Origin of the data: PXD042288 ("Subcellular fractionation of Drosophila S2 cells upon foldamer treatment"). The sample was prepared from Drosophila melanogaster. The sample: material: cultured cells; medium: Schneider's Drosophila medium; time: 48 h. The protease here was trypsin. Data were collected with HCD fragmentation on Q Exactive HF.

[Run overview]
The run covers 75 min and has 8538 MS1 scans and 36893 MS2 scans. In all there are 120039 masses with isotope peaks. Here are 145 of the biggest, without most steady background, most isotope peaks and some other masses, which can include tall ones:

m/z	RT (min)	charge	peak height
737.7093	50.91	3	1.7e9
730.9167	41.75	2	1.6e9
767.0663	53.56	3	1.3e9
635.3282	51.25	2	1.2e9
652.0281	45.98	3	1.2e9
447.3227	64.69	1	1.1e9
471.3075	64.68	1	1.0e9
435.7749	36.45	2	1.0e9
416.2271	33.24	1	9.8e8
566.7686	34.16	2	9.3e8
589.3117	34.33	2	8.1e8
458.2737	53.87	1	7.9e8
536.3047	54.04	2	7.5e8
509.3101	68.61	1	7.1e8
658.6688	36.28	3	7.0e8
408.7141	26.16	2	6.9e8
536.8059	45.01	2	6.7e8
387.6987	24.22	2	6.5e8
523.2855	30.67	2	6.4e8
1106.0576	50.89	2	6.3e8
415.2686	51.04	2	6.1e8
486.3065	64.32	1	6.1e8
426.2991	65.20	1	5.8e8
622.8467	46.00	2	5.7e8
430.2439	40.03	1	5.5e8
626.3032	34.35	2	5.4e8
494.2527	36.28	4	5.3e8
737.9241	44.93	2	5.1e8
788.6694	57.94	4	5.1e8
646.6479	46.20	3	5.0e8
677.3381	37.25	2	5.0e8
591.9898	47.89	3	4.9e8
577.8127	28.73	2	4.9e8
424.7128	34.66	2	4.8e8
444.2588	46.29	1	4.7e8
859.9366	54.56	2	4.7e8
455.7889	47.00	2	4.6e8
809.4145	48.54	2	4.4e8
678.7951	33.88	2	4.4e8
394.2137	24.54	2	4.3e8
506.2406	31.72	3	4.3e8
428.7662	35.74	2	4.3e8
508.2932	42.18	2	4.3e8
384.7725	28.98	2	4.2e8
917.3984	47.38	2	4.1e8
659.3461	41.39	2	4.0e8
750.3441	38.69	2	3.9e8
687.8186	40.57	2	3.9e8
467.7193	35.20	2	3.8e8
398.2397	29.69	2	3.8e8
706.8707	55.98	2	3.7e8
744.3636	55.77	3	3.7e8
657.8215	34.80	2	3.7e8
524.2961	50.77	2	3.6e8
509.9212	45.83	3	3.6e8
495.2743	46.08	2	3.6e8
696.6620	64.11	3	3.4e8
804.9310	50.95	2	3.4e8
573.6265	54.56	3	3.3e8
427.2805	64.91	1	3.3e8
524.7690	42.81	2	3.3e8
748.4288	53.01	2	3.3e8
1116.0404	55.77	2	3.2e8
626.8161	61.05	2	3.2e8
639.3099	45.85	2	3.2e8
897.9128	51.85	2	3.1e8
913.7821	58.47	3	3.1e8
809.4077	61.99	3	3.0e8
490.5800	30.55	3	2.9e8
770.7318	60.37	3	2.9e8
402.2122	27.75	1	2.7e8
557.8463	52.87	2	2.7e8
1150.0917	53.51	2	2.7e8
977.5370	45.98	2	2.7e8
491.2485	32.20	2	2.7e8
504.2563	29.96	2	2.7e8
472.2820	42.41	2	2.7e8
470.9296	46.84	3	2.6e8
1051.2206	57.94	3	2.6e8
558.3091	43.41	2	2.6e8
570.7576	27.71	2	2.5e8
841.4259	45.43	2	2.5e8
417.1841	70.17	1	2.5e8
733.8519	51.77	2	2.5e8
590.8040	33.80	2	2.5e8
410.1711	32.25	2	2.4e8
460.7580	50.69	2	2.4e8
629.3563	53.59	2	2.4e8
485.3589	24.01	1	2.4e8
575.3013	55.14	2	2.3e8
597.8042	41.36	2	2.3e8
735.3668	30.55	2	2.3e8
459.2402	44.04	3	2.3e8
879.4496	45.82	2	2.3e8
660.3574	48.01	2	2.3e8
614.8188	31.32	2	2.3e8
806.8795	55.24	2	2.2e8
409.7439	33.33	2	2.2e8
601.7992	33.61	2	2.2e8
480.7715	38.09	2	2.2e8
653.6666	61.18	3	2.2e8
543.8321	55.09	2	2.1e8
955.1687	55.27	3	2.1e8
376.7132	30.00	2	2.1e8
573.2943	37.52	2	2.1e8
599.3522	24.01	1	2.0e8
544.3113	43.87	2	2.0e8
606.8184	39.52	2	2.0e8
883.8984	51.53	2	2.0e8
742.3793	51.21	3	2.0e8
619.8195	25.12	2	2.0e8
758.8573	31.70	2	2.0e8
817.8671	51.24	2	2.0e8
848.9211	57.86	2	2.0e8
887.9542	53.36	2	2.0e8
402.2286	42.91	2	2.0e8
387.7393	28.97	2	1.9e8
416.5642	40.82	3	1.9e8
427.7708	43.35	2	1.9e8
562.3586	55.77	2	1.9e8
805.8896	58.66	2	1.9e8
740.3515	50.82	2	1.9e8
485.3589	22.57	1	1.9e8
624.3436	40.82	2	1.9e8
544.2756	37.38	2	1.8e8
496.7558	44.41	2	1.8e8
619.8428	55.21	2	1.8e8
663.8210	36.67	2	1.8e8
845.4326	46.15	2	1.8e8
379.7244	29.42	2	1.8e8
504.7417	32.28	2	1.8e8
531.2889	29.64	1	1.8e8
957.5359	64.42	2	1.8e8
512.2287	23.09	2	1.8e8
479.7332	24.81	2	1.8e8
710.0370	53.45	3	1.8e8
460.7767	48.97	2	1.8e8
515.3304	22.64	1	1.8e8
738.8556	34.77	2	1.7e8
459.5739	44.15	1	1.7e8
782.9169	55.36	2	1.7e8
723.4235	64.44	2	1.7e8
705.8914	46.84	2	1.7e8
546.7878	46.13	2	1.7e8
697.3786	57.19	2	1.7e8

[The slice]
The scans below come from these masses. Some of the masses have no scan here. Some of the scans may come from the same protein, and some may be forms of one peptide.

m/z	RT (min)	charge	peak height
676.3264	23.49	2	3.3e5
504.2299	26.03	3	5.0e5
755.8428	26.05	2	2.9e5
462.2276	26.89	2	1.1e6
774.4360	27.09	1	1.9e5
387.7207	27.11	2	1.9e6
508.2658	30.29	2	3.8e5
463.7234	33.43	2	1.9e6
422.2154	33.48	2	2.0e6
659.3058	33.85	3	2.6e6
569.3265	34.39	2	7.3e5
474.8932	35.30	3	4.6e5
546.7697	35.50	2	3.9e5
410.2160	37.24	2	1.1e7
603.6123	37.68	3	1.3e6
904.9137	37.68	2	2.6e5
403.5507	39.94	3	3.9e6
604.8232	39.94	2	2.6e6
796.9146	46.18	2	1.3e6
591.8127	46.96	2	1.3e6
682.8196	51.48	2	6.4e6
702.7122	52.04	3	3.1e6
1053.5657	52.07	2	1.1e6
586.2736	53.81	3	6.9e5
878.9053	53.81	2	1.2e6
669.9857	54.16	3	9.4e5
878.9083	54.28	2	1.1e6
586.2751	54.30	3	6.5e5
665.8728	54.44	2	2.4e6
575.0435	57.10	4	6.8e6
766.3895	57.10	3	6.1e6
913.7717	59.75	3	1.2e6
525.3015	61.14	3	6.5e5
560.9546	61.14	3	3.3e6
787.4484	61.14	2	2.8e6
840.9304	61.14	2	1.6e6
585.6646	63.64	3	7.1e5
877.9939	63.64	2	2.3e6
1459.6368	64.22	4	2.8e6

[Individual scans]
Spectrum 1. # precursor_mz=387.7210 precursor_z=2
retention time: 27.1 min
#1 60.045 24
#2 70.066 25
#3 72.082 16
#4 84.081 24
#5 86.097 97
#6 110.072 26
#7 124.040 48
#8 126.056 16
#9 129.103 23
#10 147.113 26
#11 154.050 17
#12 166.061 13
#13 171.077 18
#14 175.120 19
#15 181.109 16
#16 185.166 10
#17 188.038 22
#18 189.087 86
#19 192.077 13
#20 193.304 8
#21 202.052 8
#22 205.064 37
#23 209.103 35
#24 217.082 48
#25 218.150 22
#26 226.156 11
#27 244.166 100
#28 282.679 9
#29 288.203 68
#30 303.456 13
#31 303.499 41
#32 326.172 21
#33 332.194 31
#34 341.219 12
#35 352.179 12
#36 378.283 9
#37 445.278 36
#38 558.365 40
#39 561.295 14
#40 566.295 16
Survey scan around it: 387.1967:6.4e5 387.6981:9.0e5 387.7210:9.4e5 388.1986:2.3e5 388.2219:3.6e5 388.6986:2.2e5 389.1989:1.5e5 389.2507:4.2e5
Peak labels: 147.113: y1 | 218.150: y2 | 332.194: y3 | 445.278: y4 | 558.365: y5 | 217.082: b2 | 129.103: y1-H2O | 60.045: a1 | 189.087: a2 | 341.219: int. ILN | 84.081: immonium K-NH3 | 86.097: immonium L/I
ID: SEILNAK
Posterior probability: 90%
Source protein: GH12023p (Dmel\CG10286, Q9VI15)

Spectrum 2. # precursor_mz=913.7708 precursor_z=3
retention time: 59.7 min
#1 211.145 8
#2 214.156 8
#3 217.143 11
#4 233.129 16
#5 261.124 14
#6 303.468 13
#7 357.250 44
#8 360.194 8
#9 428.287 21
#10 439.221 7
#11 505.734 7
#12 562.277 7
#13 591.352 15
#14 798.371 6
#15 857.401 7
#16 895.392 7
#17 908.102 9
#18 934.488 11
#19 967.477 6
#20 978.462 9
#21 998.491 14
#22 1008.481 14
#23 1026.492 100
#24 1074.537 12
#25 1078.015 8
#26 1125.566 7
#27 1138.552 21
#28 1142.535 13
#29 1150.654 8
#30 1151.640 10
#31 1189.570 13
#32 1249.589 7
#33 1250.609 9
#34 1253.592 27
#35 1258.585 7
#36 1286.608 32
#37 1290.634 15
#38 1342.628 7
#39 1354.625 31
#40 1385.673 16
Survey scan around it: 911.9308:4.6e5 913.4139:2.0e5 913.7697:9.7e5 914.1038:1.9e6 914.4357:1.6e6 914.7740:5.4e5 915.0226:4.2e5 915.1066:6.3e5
Peak labels: 357.250: y3 | 428.287: y4 | 591.352: y5 | 934.488: y8 | 1138.552: y10 | 1253.592: y11 | 1354.625: y12 | 857.401: y15²⁺ | 798.371: b7 | 1026.492: b9 | 562.277: b10²⁺ | 1286.608: b11 | 1385.673: b12 | 1189.570: y11-CH4SO | 895.392: b8-H2O | 1008.481: b9-H2O | 998.491: a9 | 908.102: precursor-NH3³⁺ | 211.145: int. IP | 233.129: int. PY-CO | 261.124: int. PY | 360.194: int. PYV
ID: IDFVAHDDIPYVTDGM[Oxidation]DDIYAPLK
Posterior probability: 90%
Source protein: choline-phosphate cytidylyltransferase (Pcyt1, Q7K4C7)

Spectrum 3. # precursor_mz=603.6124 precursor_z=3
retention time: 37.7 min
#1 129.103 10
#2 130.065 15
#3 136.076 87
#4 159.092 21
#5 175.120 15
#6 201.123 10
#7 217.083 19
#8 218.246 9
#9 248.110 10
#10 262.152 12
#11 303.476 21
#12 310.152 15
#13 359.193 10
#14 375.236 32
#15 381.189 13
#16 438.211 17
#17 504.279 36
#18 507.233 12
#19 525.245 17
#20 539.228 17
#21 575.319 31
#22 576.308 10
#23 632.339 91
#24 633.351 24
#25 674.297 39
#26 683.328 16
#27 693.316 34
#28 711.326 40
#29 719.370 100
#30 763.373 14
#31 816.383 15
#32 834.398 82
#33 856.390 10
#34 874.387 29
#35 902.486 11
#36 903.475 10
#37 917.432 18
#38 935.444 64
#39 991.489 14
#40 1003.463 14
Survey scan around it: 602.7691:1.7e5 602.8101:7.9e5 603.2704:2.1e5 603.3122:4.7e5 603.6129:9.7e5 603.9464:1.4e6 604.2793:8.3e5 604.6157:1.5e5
Peak labels: 175.120: y1 | 262.152: y2 | 375.236: y3 | 504.279: y4 | 575.319: y5 | 632.339: y6 | 719.370: y7 | 834.398: y8 | 935.444: y9 | 310.152: b3 | 381.189: b4 | 438.211: b5 | 525.245: b6 | 711.326: b7 | 874.387: b8 | 816.383: y8-H2O | 917.432: y9-H2O | 507.233: b6-H2O | 693.316: b7-H2O | 683.328: a7 | 201.123: int. LS | 217.083: int. TD | 136.076: immonium Y | 159.092: immonium W
ID: ATHAGSWYTDSGAELSR
Posterior probability: 99%
Source protein: Protein MEMO1 (dMEMO, Q9VG04)

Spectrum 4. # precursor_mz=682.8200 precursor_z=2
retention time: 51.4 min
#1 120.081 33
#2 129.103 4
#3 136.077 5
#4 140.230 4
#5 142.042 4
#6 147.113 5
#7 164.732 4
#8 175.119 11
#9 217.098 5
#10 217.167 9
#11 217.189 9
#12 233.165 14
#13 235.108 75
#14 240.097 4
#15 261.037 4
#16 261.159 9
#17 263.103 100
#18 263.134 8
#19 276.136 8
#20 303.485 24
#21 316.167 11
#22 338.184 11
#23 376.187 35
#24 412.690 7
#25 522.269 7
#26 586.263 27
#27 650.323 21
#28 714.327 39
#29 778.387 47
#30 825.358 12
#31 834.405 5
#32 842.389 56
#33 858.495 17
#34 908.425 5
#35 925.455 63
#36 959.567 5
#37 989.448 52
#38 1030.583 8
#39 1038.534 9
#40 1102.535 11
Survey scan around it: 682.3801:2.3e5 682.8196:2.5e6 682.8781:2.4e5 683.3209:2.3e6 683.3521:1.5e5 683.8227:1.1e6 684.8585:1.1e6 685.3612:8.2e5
Peak labels: 175.119: y1 | 338.184: y2 | 586.263: y4 | 714.327: y5 | 842.389: y6 | 989.448: y7 | 1102.535: y8 | 263.103: b2 | 376.187: b3 | 522.269: y4-CH4SO | 650.323: y5-CH4SO | 778.387: y6-CH4SO | 825.358: y6-NH3 | 412.690: y6-H2O²⁺ | 925.455: y7-CH4SO | 1038.534: y8-CH4SO | 235.108: a2 | 233.165: int. FL-CO | 261.159: int. FL | 276.136: int. FQ | 120.081: immonium F | 136.077: immonium Y
ID: DFLFQQTM[Oxidation]YR
Posterior probability: 99%
Source protein: Lactoylglutathione lyase (Glo1, A1Z6X6)

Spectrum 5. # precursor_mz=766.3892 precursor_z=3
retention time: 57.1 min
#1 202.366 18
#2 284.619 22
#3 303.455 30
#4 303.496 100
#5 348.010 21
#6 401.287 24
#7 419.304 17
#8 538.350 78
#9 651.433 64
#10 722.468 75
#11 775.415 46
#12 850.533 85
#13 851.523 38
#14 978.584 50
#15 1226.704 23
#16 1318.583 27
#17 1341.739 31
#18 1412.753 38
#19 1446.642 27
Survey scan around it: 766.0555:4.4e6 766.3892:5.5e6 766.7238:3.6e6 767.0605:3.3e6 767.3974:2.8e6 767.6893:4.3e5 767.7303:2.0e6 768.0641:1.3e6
Peak labels: 401.287: y3 | 538.350: y4 | 651.433: y5 | 722.468: y6 | 850.533: y7 | 978.584: y8 | 1226.704: y10 | 1341.739: y11 | 1412.753: y12 | 775.415: y13²⁺ | 1318.583: b12 | 1446.642: b13
ID: GGFENELHADTFQQAIHLLR at M+1
Posterior probability: 99%
Source protein: GH12023p (Dmel\CG10286, Q9VI15)

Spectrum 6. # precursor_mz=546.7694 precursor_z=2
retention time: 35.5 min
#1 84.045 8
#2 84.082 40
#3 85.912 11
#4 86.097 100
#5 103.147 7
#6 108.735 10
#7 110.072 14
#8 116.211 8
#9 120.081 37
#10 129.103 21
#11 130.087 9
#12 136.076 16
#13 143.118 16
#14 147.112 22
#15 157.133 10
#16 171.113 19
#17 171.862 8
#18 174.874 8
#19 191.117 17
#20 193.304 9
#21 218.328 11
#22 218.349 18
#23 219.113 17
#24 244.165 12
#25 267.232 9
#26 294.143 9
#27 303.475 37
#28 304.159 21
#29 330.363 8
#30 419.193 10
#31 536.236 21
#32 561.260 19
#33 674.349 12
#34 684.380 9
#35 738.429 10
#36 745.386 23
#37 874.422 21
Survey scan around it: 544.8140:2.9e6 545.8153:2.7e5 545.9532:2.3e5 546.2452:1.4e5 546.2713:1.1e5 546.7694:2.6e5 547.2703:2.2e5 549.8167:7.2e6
Peak labels: 304.159: y2 | 561.260: y5 | 745.386: y7 | 874.422: y8 | 219.113: b2 | 419.193: b4 | 674.349: b7 | 191.117: a2 | 84.045: immonium E-H2O | 86.097: immonium L/I | 120.081: immonium F
ID: FAEALAADER
Posterior probability: 99%
Source protein: Ubiquitin conjugation factor E4 B (Ube4B, Q9VK44)

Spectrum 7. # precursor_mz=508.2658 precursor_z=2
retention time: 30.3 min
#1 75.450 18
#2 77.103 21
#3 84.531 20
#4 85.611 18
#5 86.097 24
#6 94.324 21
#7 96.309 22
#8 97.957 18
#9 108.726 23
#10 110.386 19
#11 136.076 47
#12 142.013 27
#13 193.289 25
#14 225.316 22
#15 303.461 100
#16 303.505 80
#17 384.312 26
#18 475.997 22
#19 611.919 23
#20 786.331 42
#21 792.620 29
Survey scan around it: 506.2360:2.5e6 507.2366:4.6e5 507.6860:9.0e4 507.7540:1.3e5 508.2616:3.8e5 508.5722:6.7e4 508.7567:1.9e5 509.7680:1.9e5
Peak labels: -
ID: unassigned

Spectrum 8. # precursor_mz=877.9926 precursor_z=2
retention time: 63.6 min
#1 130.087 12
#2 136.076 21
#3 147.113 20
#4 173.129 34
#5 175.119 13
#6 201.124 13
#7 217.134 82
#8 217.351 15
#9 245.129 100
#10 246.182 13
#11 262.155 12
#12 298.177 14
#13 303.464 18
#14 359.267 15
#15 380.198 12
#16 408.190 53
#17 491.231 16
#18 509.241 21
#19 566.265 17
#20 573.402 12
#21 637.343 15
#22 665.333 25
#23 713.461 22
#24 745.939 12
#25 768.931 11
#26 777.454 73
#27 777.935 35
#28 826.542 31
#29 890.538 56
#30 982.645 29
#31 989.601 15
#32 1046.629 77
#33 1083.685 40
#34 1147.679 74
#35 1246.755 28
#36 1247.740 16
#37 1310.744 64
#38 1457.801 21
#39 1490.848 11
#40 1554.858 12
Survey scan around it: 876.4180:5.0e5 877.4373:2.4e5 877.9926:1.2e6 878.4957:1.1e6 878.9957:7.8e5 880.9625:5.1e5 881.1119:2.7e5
Peak labels: 147.113: y1 | 246.182: y2 | 359.267: y3 | 573.402: y5 | 777.454: y7 | 890.538: y8 | 989.601: y9 | 1046.629: y10 | 1147.679: y11 | 1310.744: y12 | 1457.801: y13 | 1554.858: y14 | 777.935: y14²⁺ | 201.124: b2 | 298.177: b3 | 130.087: y1-NH3 | 713.461: y7-CH4SO | 826.542: y8-CH4SO | 1083.685: y11-CH4SO | 745.939: y14-CH4SO²⁺ | 768.931: y14-H2O²⁺ | 173.129: a2 | 217.134: int. PF-CO | 245.129: int. PF | 408.190: int. PFY | 509.241: int. PFYT | 566.265: int. PFYTG | 665.333: int. PFYTGV | 136.076: immonium Y
ID: SLPFYTGVLGM[Oxidation]TLLVK
Posterior probability: 99%
Source protein: Lactoylglutathione lyase (Glo1, A1Z6X6)

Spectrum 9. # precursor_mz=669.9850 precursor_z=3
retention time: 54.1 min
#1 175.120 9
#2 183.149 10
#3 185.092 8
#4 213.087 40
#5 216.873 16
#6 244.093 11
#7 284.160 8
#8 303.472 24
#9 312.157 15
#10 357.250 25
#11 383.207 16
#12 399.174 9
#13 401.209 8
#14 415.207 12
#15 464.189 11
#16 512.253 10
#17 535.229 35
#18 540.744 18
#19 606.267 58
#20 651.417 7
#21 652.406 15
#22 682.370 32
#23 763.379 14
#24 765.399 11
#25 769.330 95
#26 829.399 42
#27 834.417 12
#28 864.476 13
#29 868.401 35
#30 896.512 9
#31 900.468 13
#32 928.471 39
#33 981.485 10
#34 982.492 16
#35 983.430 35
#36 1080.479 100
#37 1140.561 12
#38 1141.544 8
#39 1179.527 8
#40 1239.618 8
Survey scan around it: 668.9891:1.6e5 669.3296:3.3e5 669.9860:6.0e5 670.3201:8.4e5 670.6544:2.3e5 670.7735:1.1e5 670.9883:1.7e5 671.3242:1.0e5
Peak labels: 175.120: y1 | 464.189: y3 | 535.229: y4 | 606.267: y5 | 769.330: y6 | 868.401: y7 | 983.430: y8 | 1080.479: y9 | 540.744: y9²⁺ | 1179.527: y10 | 399.174: b4 | 512.253: b5 | 682.370: b7 | 829.399: b8 | 415.207: b8²⁺ | 928.471: b9 | 1140.561: b11 | 1239.618: b12 | 864.476: b9-CH4SO | 185.092: int. PD-CO | 213.087: int. PD | 312.157: int. VPD
ID: GFGHIGIM[+15.9949]VPDVYAAC[+58.0055]QR
Posterior probability: 90%
Source protein: Lactoylglutathione lyase (Glo1, A1Z6X6)

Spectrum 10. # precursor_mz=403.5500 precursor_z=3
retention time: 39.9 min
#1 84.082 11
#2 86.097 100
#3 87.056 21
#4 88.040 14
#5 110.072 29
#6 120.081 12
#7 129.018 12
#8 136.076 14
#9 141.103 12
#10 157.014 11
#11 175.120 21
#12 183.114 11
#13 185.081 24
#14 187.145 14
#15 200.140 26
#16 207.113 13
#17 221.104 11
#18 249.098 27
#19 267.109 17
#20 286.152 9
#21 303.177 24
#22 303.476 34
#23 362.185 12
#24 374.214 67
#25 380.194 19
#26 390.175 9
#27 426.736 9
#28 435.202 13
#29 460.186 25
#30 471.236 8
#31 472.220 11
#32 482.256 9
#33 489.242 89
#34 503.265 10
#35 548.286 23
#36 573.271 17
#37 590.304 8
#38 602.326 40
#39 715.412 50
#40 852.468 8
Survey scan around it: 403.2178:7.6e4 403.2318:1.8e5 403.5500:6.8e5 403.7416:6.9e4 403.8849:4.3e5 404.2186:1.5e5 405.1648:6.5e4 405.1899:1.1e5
Peak labels: 175.120: y1 | 303.177: y2 | 374.214: y3 | 489.242: y4 | 602.326: y5 | 715.412: y6 | 852.468: y7 | 426.736: y7²⁺ | 286.152: y2-NH3 | 471.236: y4-H2O | 472.220: y4-NH3 | 482.256: y8-H2O²⁺ | 87.056: a1 | 200.140: a2 | 249.098: int. EH-H2O | 267.109: int. EH | 362.185: int. LEH-H2O | 380.194: int. LEH | 86.097: immonium L/I | 88.040: immonium D | 110.072: immonium H
ID: NLEHLLDAQR
Posterior probability: 99%
Source protein: GH12023p (Dmel\CG10286, Q9VI15)

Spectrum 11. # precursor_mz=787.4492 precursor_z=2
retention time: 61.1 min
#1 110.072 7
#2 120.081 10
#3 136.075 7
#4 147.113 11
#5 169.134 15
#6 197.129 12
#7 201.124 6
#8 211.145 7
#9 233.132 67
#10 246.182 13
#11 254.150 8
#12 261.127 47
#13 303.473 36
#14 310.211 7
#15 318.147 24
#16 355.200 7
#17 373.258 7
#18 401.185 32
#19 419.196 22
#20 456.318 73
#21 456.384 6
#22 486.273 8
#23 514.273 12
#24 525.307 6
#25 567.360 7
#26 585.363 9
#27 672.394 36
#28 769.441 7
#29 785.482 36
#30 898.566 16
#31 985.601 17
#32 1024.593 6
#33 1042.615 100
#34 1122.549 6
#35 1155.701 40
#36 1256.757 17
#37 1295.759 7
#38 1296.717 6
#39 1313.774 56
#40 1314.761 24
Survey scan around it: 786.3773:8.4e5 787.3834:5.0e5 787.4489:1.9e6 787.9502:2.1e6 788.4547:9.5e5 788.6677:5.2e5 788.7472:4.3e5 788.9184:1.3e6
Peak labels: 147.113: y1 | 246.182: y2 | 456.318: y4 | 585.363: y5 | 672.394: y6 | 785.482: y7 | 898.566: y8 | 985.601: y9 | 1042.615: y10 | 1155.701: y11 | 1256.757: y12 | 1313.774: y13 | 261.127: b2 | 318.147: b3 | 419.196: b4 | 1024.593: y10-H2O | 1295.759: y13-H2O | 197.129: b2-CH4SO | 254.150: b3-CH4SO | 355.200: b4-CH4SO | 401.185: b4-H2O | 514.273: b5-H2O | 525.307: b6-CH4SO | 233.132: a2 | 201.124: int. SL | 211.145: int. PL | 310.211: int. PLV
ID: M[Oxidation]LGTLGSLLSEPLVK
Posterior probability: 99%
Source protein: GH12023p (Dmel\CG10286, Q9VI15)

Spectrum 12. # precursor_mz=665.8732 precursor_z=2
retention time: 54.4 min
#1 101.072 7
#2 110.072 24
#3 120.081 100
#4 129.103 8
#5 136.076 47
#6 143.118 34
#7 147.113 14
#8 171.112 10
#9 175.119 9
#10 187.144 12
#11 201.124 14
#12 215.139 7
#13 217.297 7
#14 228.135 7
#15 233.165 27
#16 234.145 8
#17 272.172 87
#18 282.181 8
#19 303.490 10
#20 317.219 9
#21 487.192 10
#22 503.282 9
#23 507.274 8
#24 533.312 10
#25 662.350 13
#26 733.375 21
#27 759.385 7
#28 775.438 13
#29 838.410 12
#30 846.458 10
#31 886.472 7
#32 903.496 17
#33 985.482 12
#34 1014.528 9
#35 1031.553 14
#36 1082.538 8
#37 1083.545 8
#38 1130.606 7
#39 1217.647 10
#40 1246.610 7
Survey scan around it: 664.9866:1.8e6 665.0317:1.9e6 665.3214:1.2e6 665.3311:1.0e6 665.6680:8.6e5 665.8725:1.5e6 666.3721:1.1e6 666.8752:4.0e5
Peak labels: 147.113: y1 | 234.145: y2 | 533.312: y4 | 662.350: y5 | 775.438: y6 | 903.496: y7 | 1031.553: y8 | 1217.647: y10 | 201.124: b2 | 129.103: y1-H2O | 886.472: y7-NH3 | 1014.528: y8-NH3 | 507.274: y8-H2O²⁺ | 282.181: b3-H2O | 101.072: immonium Q
ID: ISVQQIEWLSK
Posterior probability: 99%
Source protein: Ubiquitin conjugation factor E4 B (Ube4B, Q9VK44)

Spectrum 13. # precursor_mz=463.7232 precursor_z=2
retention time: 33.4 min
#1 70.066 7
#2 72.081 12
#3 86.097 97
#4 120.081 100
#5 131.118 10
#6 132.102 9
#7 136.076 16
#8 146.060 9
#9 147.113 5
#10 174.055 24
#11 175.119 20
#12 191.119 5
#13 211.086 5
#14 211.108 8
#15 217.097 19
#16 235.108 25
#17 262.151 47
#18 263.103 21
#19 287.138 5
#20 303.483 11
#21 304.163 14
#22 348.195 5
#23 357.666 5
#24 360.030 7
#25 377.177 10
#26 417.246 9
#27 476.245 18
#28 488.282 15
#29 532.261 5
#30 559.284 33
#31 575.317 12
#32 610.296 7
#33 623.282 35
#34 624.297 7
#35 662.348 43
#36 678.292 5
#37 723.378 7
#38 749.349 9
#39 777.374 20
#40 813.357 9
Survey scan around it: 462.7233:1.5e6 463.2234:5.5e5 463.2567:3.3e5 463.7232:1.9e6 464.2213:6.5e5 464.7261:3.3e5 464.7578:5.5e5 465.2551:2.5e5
Peak labels: 175.119: y1 | 304.163: y2 | 476.245: y4 | 575.317: y5 | 623.282: b6 | 287.138: y2-NH3 | 559.284: b6-CH4SO | 72.081: immonium V | 120.081: immonium F
ID: GM[Oxidation]FVATER
Posterior probability: 95%
Source protein: choline-phosphate cytidylyltransferase (Pcyt1, Q7K4C7)

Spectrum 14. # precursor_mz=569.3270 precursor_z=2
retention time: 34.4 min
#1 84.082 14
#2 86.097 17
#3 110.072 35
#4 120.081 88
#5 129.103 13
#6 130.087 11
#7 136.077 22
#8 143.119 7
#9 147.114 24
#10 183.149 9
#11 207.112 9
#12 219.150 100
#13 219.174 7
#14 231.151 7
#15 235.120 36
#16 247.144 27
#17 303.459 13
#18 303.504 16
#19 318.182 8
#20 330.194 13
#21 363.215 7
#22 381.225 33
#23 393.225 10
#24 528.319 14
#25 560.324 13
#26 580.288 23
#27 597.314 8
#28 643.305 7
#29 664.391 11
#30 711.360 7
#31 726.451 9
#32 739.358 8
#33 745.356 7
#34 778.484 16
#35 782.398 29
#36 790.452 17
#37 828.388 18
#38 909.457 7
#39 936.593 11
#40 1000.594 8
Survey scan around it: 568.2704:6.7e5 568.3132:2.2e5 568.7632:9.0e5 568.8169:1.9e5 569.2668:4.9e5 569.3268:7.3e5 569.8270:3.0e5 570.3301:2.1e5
Peak labels: 147.114: y1 | 790.452: y8 | 1000.594: y10 | 235.120: b2 | 129.103: y1-H2O | 130.087: y1-NH3 | 726.451: y8-CH4SO | 936.593: y10-CH4SO | 330.194: b3-H2O | 560.324: precursor-H2O²⁺ | 84.082: immonium K-NH3 | 86.097: immonium L/I | 110.072: immonium H
ID: HPIGVM[Oxidation]LGAVK
Posterior probability: 90%
Source protein: Protein MEMO1 (dMEMO, Q9VG04)

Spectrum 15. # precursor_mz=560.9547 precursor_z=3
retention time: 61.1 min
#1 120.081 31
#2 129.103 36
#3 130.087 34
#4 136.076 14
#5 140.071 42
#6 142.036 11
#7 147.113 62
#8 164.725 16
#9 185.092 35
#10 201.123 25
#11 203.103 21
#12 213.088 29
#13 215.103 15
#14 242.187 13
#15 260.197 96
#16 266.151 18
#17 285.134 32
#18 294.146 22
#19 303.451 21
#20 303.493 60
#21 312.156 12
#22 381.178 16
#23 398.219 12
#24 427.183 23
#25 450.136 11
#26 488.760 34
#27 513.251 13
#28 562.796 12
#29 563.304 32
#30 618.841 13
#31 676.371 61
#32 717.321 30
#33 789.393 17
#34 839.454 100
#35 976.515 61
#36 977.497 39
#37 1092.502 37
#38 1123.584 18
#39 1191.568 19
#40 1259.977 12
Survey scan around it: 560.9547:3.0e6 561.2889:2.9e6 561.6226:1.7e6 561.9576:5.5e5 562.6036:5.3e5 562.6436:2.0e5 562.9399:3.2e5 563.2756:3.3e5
Peak labels: 147.113: y1 | 260.197: y2 | 563.304: y5 | 839.454: y7 | 976.515: y8 | 488.760: y8²⁺ | 1123.584: y9 | 618.841: y10²⁺ | 129.103: y1-H2O | 130.087: y1-NH3 | 242.187: y2-H2O | 213.088: b2-H2O | 312.156: b3-H2O | 427.183: b4-H2O | 203.103: a2 | 201.123: int. TV | 215.103: int. VD | 285.134: int. FH | 398.219: int. LFH | 513.251: int. DLFH | 120.081: immonium F | 136.076: immonium Y
ID: ETVDLFHYLTSDIK
Posterior probability: 99%
Source protein: Ubiquitin conjugation factor E4 B (Ube4B, Q9VK44)

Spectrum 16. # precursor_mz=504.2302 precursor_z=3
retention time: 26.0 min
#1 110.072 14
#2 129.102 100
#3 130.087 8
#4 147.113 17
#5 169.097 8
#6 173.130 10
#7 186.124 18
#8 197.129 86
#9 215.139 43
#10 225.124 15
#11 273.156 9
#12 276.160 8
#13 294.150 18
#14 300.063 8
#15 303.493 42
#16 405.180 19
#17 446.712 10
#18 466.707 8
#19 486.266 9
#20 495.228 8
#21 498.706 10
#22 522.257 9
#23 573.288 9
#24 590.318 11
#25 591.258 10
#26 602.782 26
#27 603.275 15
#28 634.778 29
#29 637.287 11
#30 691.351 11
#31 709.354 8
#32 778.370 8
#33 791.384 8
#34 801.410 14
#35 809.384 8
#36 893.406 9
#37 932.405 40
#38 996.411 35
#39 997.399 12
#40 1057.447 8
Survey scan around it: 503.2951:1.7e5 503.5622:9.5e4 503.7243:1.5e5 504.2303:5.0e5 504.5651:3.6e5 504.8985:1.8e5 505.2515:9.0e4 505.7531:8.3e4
Peak labels: 147.113: y1 | 294.150: y2 | 522.257: y4 | 637.287: y5 | 996.411: y8 | 498.706: y8²⁺ | 591.258: y10²⁺ | 634.778: y11²⁺ | 129.102: y1-H2O | 130.087: y1-NH3 | 405.180: y3-H2O | 573.288: y5-CH4SO | 932.405: y8-CH4SO | 466.707: y8-CH4SO²⁺ | 602.782: y11-CH4SO²⁺ | 225.124: b2-H2O | 709.354: b7-H2O | 215.139: a2 | 273.156: int. SGK
ID: ELSGKPDM[Oxidation]DVEM[Oxidation]K
Posterior probability: 99%
Source protein: Ubiquitin conjugation factor E4 B (Ube4B, Q9VK44)

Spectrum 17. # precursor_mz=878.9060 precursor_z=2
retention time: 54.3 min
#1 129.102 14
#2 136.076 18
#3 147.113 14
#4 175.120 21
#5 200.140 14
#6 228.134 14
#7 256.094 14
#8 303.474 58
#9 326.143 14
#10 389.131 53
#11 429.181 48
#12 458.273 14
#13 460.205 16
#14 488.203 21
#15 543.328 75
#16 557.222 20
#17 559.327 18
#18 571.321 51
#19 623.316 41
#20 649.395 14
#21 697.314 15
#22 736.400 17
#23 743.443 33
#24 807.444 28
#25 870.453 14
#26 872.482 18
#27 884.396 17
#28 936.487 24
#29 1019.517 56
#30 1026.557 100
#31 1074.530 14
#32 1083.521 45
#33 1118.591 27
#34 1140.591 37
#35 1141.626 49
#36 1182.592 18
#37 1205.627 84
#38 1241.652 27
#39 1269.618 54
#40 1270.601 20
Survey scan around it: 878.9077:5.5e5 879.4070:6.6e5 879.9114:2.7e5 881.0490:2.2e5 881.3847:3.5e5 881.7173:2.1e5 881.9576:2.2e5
Peak labels: 175.120: y1 | 623.316: y5 | 736.400: y6 | 807.444: y7 | 936.487: y8 | 1083.521: y9 | 1182.592: y10 | 1269.618: y11 | 389.131: b4 | 488.203: b5 | 458.273: y4-CH4SO | 872.482: y8-CH4SO | 1019.517: y9-CH4SO | 1118.591: y10-CH4SO | 1205.627: y11-CH4SO | 256.094: b3-H2O | 557.222: b6-H2O | 460.205: a5
ID: GSEDVSVM[Oxidation]EAITSLM[Oxidation]R
Posterior probability: 99%
Source protein: GH12023p (Dmel\CG10286, Q9VI15)
Looks chimeric with: QM[Oxidation]LGATNPADSLPGTIR (2+, m/z 879.45): 543.328: y5 | 743.443: y7 | 1026.557: y10 | 1241.652: y12

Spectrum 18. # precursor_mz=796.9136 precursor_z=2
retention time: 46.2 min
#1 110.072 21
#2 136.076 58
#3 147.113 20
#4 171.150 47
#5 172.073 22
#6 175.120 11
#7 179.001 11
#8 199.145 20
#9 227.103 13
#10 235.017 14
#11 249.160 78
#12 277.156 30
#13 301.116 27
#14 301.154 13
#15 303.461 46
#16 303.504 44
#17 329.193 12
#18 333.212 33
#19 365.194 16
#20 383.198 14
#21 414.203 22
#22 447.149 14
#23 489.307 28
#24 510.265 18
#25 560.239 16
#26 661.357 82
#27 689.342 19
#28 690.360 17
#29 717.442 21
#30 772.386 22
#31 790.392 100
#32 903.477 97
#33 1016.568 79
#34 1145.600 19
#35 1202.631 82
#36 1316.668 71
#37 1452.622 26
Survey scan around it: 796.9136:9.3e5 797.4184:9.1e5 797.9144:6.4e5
Peak labels: 147.113: y1 | 333.212: y3 | 489.307: y5 | 661.357: y7 | 790.392: y8 | 903.477: y9 | 1016.568: y10 | 1145.600: y11 | 1202.631: y12 | 1316.668: y13 | 277.156: b2 | 772.386: y8-H2O | 560.239: b5-NH3 | 249.160: a2 | 172.073: int. NG | 301.116: int. NGE | 414.203: int. NGEL | 136.076: immonium Y
ID: IYNGELIEGDGVSVK
Posterior probability: 99%
Source protein: Ubiquitin conjugation factor E4 B (Ube4B, Q9VK44)

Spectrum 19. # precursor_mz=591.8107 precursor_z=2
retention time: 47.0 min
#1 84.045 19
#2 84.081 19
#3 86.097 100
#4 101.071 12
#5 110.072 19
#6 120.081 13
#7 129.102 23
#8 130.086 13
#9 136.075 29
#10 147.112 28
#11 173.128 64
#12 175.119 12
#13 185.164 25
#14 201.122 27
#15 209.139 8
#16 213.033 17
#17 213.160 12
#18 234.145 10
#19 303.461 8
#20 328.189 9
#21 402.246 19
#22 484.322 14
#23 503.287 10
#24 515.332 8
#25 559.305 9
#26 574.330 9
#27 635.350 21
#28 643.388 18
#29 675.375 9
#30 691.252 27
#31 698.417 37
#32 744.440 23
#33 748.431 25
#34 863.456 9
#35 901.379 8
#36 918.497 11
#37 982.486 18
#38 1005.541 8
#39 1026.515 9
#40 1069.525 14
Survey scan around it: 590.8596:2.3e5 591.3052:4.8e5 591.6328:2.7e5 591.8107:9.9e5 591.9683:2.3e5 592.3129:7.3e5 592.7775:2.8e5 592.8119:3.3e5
Peak labels: 147.112: y1 | 635.350: y5 | 748.431: y6 | 982.486: y8 | 1069.525: y9 | 201.122: b2 | 129.102: y1-H2O | 130.086: y1-NH3 | 918.497: y8-CH4SO | 173.128: a2 | 84.081: immonium K-NH3 | 86.097: immonium L/I | 120.081: immonium F
ID: LSSM[Oxidation]LNFNLK
Posterior probability: 99%
Source protein: Ubiquitin conjugation factor E4 B (Ube4B, Q9VK44)

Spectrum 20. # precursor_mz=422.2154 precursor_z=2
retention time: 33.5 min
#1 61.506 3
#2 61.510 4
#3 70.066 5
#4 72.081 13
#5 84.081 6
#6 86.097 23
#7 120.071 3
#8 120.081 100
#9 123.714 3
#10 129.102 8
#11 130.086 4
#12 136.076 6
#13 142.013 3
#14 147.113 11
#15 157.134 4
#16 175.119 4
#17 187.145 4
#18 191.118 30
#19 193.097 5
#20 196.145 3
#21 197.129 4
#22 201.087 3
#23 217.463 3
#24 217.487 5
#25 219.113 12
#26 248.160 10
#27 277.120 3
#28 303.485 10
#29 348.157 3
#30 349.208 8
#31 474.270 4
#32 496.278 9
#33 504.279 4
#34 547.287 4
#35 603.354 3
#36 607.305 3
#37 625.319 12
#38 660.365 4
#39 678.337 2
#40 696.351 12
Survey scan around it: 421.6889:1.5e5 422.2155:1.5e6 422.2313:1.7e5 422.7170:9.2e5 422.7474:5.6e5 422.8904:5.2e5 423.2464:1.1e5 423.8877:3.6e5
Peak labels: 147.113: y1 | 248.160: y2 | 349.208: y3 | 496.278: y4 | 625.319: y5 | 696.351: y6 | 219.113: b2 | 348.157: b3 | 129.102: y1-H2O | 130.086: y1-NH3 | 607.305: y5-H2O | 191.118: a2 | 201.087: int. AE | 277.120: int. EF | 84.081: immonium K-NH3 | 120.081: immonium F
ID: FAEFTTK
Posterior probability: 99%
Source protein: Ubiquitin conjugation factor E4 B (Ube4B, Q9VK44)

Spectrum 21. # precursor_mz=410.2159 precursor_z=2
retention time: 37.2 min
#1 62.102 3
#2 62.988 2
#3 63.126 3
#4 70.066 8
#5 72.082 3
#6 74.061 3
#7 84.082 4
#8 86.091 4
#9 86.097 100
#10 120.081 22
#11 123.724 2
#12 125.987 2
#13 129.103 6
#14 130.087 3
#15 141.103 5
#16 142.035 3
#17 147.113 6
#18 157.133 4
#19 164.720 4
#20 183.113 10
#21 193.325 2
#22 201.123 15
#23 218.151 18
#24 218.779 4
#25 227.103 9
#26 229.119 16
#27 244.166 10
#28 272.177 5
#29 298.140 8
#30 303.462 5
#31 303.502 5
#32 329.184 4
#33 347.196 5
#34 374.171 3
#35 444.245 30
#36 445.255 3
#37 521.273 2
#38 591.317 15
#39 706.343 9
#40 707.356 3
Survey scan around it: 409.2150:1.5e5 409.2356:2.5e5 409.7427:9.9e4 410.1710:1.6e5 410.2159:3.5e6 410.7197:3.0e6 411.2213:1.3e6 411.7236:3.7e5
Peak labels: 147.113: y1 | 218.151: y2 | 347.196: y3 | 444.245: y4 | 591.317: y5 | 706.343: y6 | 229.119: b2 | 129.103: y1-H2O | 130.087: y1-NH3 | 329.184: y3-H2O | 201.123: a2 | 227.103: int. PE | 298.140: int. PEA | 374.171: int. FPE | 70.066: immonium P | 84.082: immonium K-NH3 | 86.097: immonium L/I | 120.081: immonium F
ID: LDFPEAK
Posterior probability: 99%
Source protein: Lactoylglutathione lyase (Glo1, A1Z6X6)

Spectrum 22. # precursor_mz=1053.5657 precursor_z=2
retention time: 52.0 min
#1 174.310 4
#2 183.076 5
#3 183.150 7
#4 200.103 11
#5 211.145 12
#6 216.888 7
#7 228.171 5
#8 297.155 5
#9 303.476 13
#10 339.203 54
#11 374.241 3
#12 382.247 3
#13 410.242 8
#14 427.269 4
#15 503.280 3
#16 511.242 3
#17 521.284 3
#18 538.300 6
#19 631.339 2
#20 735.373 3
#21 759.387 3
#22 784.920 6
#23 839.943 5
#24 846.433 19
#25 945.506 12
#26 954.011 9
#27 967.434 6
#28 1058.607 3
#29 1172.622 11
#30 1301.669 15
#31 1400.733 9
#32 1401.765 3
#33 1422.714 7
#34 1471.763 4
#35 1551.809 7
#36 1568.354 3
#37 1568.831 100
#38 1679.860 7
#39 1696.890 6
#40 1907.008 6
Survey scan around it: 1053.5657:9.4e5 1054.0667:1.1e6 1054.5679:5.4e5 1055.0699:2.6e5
Peak labels: 374.241: y3 | 503.280: y4 | 631.339: y5 | 759.387: y6 | 846.433: y7 | 945.506: y8 | 1172.622: y10 | 1301.669: y11 | 1400.733: y12 | 1471.763: y13 | 1568.831: y14 | 784.920: y14²⁺ | 1696.890: y15 | 1907.008: y17 | 954.011: y17²⁺ | 200.103: b2 | 297.155: b3 | 410.242: b4 | 538.300: b5 | 521.284: y9-NH3²⁺ | 1551.809: y14-NH3 | 1679.860: y15-NH3 | 839.943: y15-H2O²⁺ | 183.076: b2-NH3 | 382.247: a4 | 183.150: int. PL-CO | 211.145: int. PL | 339.203: int. QPL
ID: AQPLQPAVENLVSQQENIK
Posterior probability: 99%
Source protein: GH12023p (Dmel\CG10286, Q9VI15)

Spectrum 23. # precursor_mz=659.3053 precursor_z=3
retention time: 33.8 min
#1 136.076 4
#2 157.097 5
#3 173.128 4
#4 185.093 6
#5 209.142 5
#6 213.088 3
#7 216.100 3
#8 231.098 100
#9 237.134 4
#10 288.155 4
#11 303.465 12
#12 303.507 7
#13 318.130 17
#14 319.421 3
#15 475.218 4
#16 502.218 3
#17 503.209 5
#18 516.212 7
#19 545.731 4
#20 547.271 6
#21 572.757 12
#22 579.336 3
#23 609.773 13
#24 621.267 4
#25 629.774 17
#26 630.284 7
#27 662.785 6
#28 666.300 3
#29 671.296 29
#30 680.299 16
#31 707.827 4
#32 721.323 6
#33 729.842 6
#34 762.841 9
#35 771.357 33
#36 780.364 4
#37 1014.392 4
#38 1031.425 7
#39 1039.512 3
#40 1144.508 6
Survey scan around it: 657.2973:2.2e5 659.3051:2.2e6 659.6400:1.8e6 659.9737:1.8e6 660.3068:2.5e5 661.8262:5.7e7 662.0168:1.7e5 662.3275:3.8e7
Peak labels: -
ID: no reliable match

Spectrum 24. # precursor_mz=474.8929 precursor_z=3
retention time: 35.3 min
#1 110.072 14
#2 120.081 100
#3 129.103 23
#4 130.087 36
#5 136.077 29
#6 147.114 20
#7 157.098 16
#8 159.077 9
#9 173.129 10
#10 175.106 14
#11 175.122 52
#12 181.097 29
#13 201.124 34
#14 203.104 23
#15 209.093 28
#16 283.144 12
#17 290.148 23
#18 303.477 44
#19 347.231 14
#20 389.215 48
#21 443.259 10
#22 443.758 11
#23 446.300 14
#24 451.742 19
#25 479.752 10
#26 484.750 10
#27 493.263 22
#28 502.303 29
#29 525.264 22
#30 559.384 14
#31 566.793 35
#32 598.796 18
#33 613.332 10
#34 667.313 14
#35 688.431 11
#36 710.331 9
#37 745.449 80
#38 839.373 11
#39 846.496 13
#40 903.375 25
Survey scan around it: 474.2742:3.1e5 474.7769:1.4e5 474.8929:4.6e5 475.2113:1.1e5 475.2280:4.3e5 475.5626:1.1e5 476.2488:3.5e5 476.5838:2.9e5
Peak labels: 175.122: y1 | 290.148: y2 | 389.215: y3 | 502.303: y4 | 451.742: y7²⁺ | 525.264: y8²⁺ | 598.796: y9²⁺ | 613.332: y5-H2O | 493.263: y8-CH4SO²⁺ | 566.793: y9-CH4SO²⁺ | 209.093: b2-H2O | 903.375: b7-H2O | 120.081: immonium F
ID: EPFM[Oxidation]RDELVDR
Posterior probability: 95%
Source protein: Ubiquitin conjugation factor E4 B (Ube4B, Q9VK44)

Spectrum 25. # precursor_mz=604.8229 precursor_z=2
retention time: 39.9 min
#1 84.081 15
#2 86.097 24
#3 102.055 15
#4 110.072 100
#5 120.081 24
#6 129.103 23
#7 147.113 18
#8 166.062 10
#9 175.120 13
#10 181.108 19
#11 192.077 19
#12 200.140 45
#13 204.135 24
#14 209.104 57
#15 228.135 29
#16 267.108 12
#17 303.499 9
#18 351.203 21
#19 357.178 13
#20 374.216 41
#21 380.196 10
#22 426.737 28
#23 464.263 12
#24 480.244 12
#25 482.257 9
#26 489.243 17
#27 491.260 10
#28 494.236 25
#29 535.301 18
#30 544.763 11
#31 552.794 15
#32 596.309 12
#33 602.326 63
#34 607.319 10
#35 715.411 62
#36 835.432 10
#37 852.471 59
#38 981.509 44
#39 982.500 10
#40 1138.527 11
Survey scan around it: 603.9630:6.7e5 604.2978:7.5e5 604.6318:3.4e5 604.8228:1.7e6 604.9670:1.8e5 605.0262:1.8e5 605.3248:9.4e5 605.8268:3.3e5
Same neutral mass as scan 10, in a different charge state and at about the same time. The peaks in common include scan 10's y1, y3, y4, y5, y6, y7 and y7²⁺.
Peak labels: 175.120: y1 | 374.216: y3 | 489.243: y4 | 602.326: y5 | 715.411: y6 | 852.471: y7 | 426.737: y7²⁺ | 981.509: y8 | 491.260: y8²⁺ | 228.135: b2 | 357.178: b3 | 494.236: b4 | 607.319: b5 | 835.432: b7 | 482.257: y8-H2O²⁺ | 200.140: a2 | 596.309: precursor-NH3²⁺ | 267.108: int. EH | 380.196: int. LEH | 86.097: immonium L/I | 102.055: immonium E | 110.072: immonium H
ID: NLEHLLDAQR
Posterior probability: 99%
Source protein: GH12023p (Dmel\CG10286, Q9VI15)
Looks chimeric with: AHGIGVHSAEEIEEFGK (3+, m/z 603.96): 147.113: y1 | 204.135: y2 | 209.104: b2 | 351.203: y3 | 480.244: y4 | 535.301: b6 | 1138.527: y10

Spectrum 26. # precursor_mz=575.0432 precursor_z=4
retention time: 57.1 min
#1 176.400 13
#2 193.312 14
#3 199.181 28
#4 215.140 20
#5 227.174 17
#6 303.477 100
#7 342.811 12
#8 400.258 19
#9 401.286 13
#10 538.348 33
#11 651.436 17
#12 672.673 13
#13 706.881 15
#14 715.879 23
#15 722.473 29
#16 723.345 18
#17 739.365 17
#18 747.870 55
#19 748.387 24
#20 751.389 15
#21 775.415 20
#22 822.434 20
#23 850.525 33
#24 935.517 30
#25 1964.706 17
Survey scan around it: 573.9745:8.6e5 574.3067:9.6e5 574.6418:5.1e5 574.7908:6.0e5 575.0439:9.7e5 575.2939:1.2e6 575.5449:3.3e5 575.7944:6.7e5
Peak labels: 401.286: y3 | 538.348: y4 | 651.436: y5 | 722.473: y6 | 850.525: y7 | 706.881: y12²⁺ | 775.415: y13²⁺
ID: GGFENELHADTFQQAIHLLR at M+1
Posterior probability: 90%
Source protein: GH12023p (Dmel\CG10286, Q9VI15)

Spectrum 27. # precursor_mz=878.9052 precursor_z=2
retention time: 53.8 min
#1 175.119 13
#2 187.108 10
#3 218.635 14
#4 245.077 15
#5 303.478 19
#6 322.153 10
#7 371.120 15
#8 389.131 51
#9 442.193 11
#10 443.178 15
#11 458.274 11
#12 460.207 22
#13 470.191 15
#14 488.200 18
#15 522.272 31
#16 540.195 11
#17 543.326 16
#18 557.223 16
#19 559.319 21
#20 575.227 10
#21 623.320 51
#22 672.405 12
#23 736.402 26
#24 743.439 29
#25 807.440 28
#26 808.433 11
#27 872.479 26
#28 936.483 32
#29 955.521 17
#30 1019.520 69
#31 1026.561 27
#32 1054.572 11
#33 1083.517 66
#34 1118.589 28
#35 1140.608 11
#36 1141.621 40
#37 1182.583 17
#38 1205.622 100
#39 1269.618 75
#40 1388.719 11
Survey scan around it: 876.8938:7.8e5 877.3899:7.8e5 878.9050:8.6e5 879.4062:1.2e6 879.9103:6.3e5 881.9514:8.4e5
Same precursor as scan 17. The peaks in common include scan 17's y1, y5, y6, y7, y8, y9, y10 and y11.
Peak labels: 175.119: y1 | 322.153: y2 | 522.272: y4 | 623.320: y5 | 736.402: y6 | 807.440: y7 | 936.483: y8 | 1083.517: y9 | 1182.583: y10 | 1269.618: y11 | 389.131: b4 | 488.200: b5 | 575.227: b6 | 458.274: y4-CH4SO | 559.319: y5-CH4SO | 672.405: y6-CH4SO | 872.479: y8-CH4SO | 1019.520: y9-CH4SO | 1118.589: y10-CH4SO | 1205.622: y11-CH4SO | 371.120: b4-H2O | 470.191: b5-H2O | 557.223: b6-H2O | 460.207: a5 | 187.108: int. VS | 245.077: int. ED
ID: GSEDVSVM[Oxidation]EAITSLM[Oxidation]R
Posterior probability: 99%
Source protein: GH12023p (Dmel\CG10286, Q9VI15)
Looks chimeric with: QM[Oxidation]LGATNPADSLPGTIR (2+, m/z 879.45): 543.326: y5 | 743.439: y7 | 1026.561: y10 | 1140.608: y11

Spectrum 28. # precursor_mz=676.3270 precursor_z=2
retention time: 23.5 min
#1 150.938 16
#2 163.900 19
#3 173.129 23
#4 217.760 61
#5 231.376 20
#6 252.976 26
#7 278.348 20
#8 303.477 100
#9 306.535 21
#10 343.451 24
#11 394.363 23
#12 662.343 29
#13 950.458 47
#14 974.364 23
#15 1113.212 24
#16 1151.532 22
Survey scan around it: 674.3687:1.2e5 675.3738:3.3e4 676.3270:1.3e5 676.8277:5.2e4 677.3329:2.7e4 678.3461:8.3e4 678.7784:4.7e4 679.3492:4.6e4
Peak labels: 662.343: y7 | 950.458: y11 | 1151.532: y14 | 173.129: a2
ID: LSGGSGSGSSGSLNGK
Posterior probability: 60%
Source protein: choline-phosphate cytidylyltransferase (Pcyt1, Q7K4C7), if the peptide is right

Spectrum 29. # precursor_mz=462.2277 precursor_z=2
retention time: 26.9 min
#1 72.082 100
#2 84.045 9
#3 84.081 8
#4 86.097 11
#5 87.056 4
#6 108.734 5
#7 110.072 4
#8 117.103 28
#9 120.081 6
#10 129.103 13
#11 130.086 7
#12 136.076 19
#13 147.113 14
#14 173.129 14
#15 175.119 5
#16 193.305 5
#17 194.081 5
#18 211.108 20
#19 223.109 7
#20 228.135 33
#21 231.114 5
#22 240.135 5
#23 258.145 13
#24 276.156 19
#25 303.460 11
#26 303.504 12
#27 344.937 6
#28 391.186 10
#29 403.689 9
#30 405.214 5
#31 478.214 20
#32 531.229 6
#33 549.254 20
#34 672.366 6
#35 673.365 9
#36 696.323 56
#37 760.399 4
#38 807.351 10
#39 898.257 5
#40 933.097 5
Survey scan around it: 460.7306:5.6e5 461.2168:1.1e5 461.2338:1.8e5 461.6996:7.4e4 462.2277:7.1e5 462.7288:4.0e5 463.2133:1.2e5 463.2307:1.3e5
Peak labels: 147.113: y1 | 276.156: y2 | 391.186: y3 | 478.214: y4 | 549.254: y5 | 696.323: y6 | 228.135: b2 | 129.103: y1-H2O | 130.086: y1-NH3 | 258.145: y2-H2O | 807.351: y7-NH3 | 403.689: y7-H2O²⁺ | 211.108: b2-NH3 | 72.082: immonium V | 84.045: immonium E-H2O | 84.081: immonium K-NH3 | 120.081: immonium F
ID: VQFASDEK
Posterior probability: 99%
Source protein: Ubiquitin conjugation factor E4 B (Ube4B, Q9VK44)

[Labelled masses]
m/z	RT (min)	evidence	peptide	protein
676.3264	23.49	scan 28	LSGGSGSGSSGSLNGK (uncertain)	Pcyt1, if the peptide is right
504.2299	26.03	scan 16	ELSGKPDM[Oxidation]DVEM[Oxidation]K	Ube4B
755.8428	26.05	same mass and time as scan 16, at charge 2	ELSGKPDM[Oxidation]DVEM[Oxidation]K	Ube4B
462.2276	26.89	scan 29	VQFASDEK	Ube4B
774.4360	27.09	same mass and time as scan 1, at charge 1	SEILNAK	GH12023p (Q9VI15)
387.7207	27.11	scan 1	SEILNAK	GH12023p (Q9VI15)
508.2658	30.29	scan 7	unknown	-
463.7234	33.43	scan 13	GM[Oxidation]FVATER	Pcyt1
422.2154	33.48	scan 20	FAEFTTK	Ube4B
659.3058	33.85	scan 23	unknown	-
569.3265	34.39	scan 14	HPIGVM[Oxidation]LGAVK	dMEMO
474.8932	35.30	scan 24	EPFM[Oxidation]RDELVDR	Ube4B
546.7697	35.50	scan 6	FAEALAADER	Ube4B
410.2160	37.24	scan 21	LDFPEAK	Glo1
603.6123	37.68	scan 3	ATHAGSWYTDSGAELSR	dMEMO
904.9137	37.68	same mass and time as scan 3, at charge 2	ATHAGSWYTDSGAELSR	dMEMO
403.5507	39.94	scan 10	NLEHLLDAQR	GH12023p (Q9VI15)
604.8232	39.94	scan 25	NLEHLLDAQR	GH12023p (Q9VI15)
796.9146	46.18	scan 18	IYNGELIEGDGVSVK	Ube4B
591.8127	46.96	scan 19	LSSM[Oxidation]LNFNLK	Ube4B
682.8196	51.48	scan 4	DFLFQQTM[Oxidation]YR	Glo1
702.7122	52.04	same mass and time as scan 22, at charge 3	AQPLQPAVENLVSQQENIK	GH12023p (Q9VI15)
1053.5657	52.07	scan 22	AQPLQPAVENLVSQQENIK	GH12023p (Q9VI15)
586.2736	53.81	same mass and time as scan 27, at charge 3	GSEDVSVM[Oxidation]EAITSLM[Oxidation]R	GH12023p (Q9VI15)
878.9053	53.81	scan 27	GSEDVSVM[Oxidation]EAITSLM[Oxidation]R	GH12023p (Q9VI15)
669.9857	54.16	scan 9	GFGHIGIM[+15.9949]VPDVYAAC[+58.0055]QR	Glo1
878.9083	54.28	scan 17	GSEDVSVM[Oxidation]EAITSLM[Oxidation]R	GH12023p (Q9VI15)
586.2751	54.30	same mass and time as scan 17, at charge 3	GSEDVSVM[Oxidation]EAITSLM[Oxidation]R	GH12023p (Q9VI15)
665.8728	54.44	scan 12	ISVQQIEWLSK	Ube4B
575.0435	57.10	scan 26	GGFENELHADTFQQAIHLLR at M+1	GH12023p (Q9VI15)
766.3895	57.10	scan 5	GGFENELHADTFQQAIHLLR at M+1	GH12023p (Q9VI15)
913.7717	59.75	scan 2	IDFVAHDDIPYVTDGM[Oxidation]DDIYAPLK	Pcyt1
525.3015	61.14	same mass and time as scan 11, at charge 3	M[Oxidation]LGTLGSLLSEPLVK	GH12023p (Q9VI15)
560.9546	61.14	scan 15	ETVDLFHYLTSDIK	Ube4B
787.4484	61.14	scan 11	M[Oxidation]LGTLGSLLSEPLVK	GH12023p (Q9VI15)
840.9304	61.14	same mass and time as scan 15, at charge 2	ETVDLFHYLTSDIK	Ube4B
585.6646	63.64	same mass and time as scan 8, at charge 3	SLPFYTGVLGM[Oxidation]TLLVK	Glo1
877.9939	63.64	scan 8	SLPFYTGVLGM[Oxidation]TLLVK	Glo1
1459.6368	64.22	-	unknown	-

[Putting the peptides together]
- Scans 1, 5, 10, 11, 17, 22, 25, 26 and 27: 6 peptides of GH12023p (Dmel\CG10286, Q9VI15). These scans cover residues 133-152, 274-280, 319-328, 396-414, 460-475 and 518-532 of its 625 residues.
- Scans 2 and 13: 2 peptides of choline-phosphate cytidylyltransferase (Pcyt1, Q7K4C7). These scans cover residues 292-315 and 318-325 of its 526 residues. Scan 28 may belong here too.
- Scans 3 and 14: 2 peptides of Protein MEMO1 (dMEMO, Q9VG04). These scans cover residues 6-22 and 243-253 of its 295 residues.
- Scans 4, 8, 9 and 21: 4 peptides of Lactoylglutathione lyase (Glo1, A1Z6X6). These scans cover residues 25-34, 41-63 and 120-137 of its 176 residues.
- Scans 6, 12, 15, 16, 18, 19, 20, 24 and 29: 9 peptides of Ubiquitin conjugation factor E4 B (Ube4B, Q9VK44). These scans cover residues 136-148, 259-273, 459-469, 526-532, 586-593, 1005-1039 and 1080-1089 of its 1217 residues.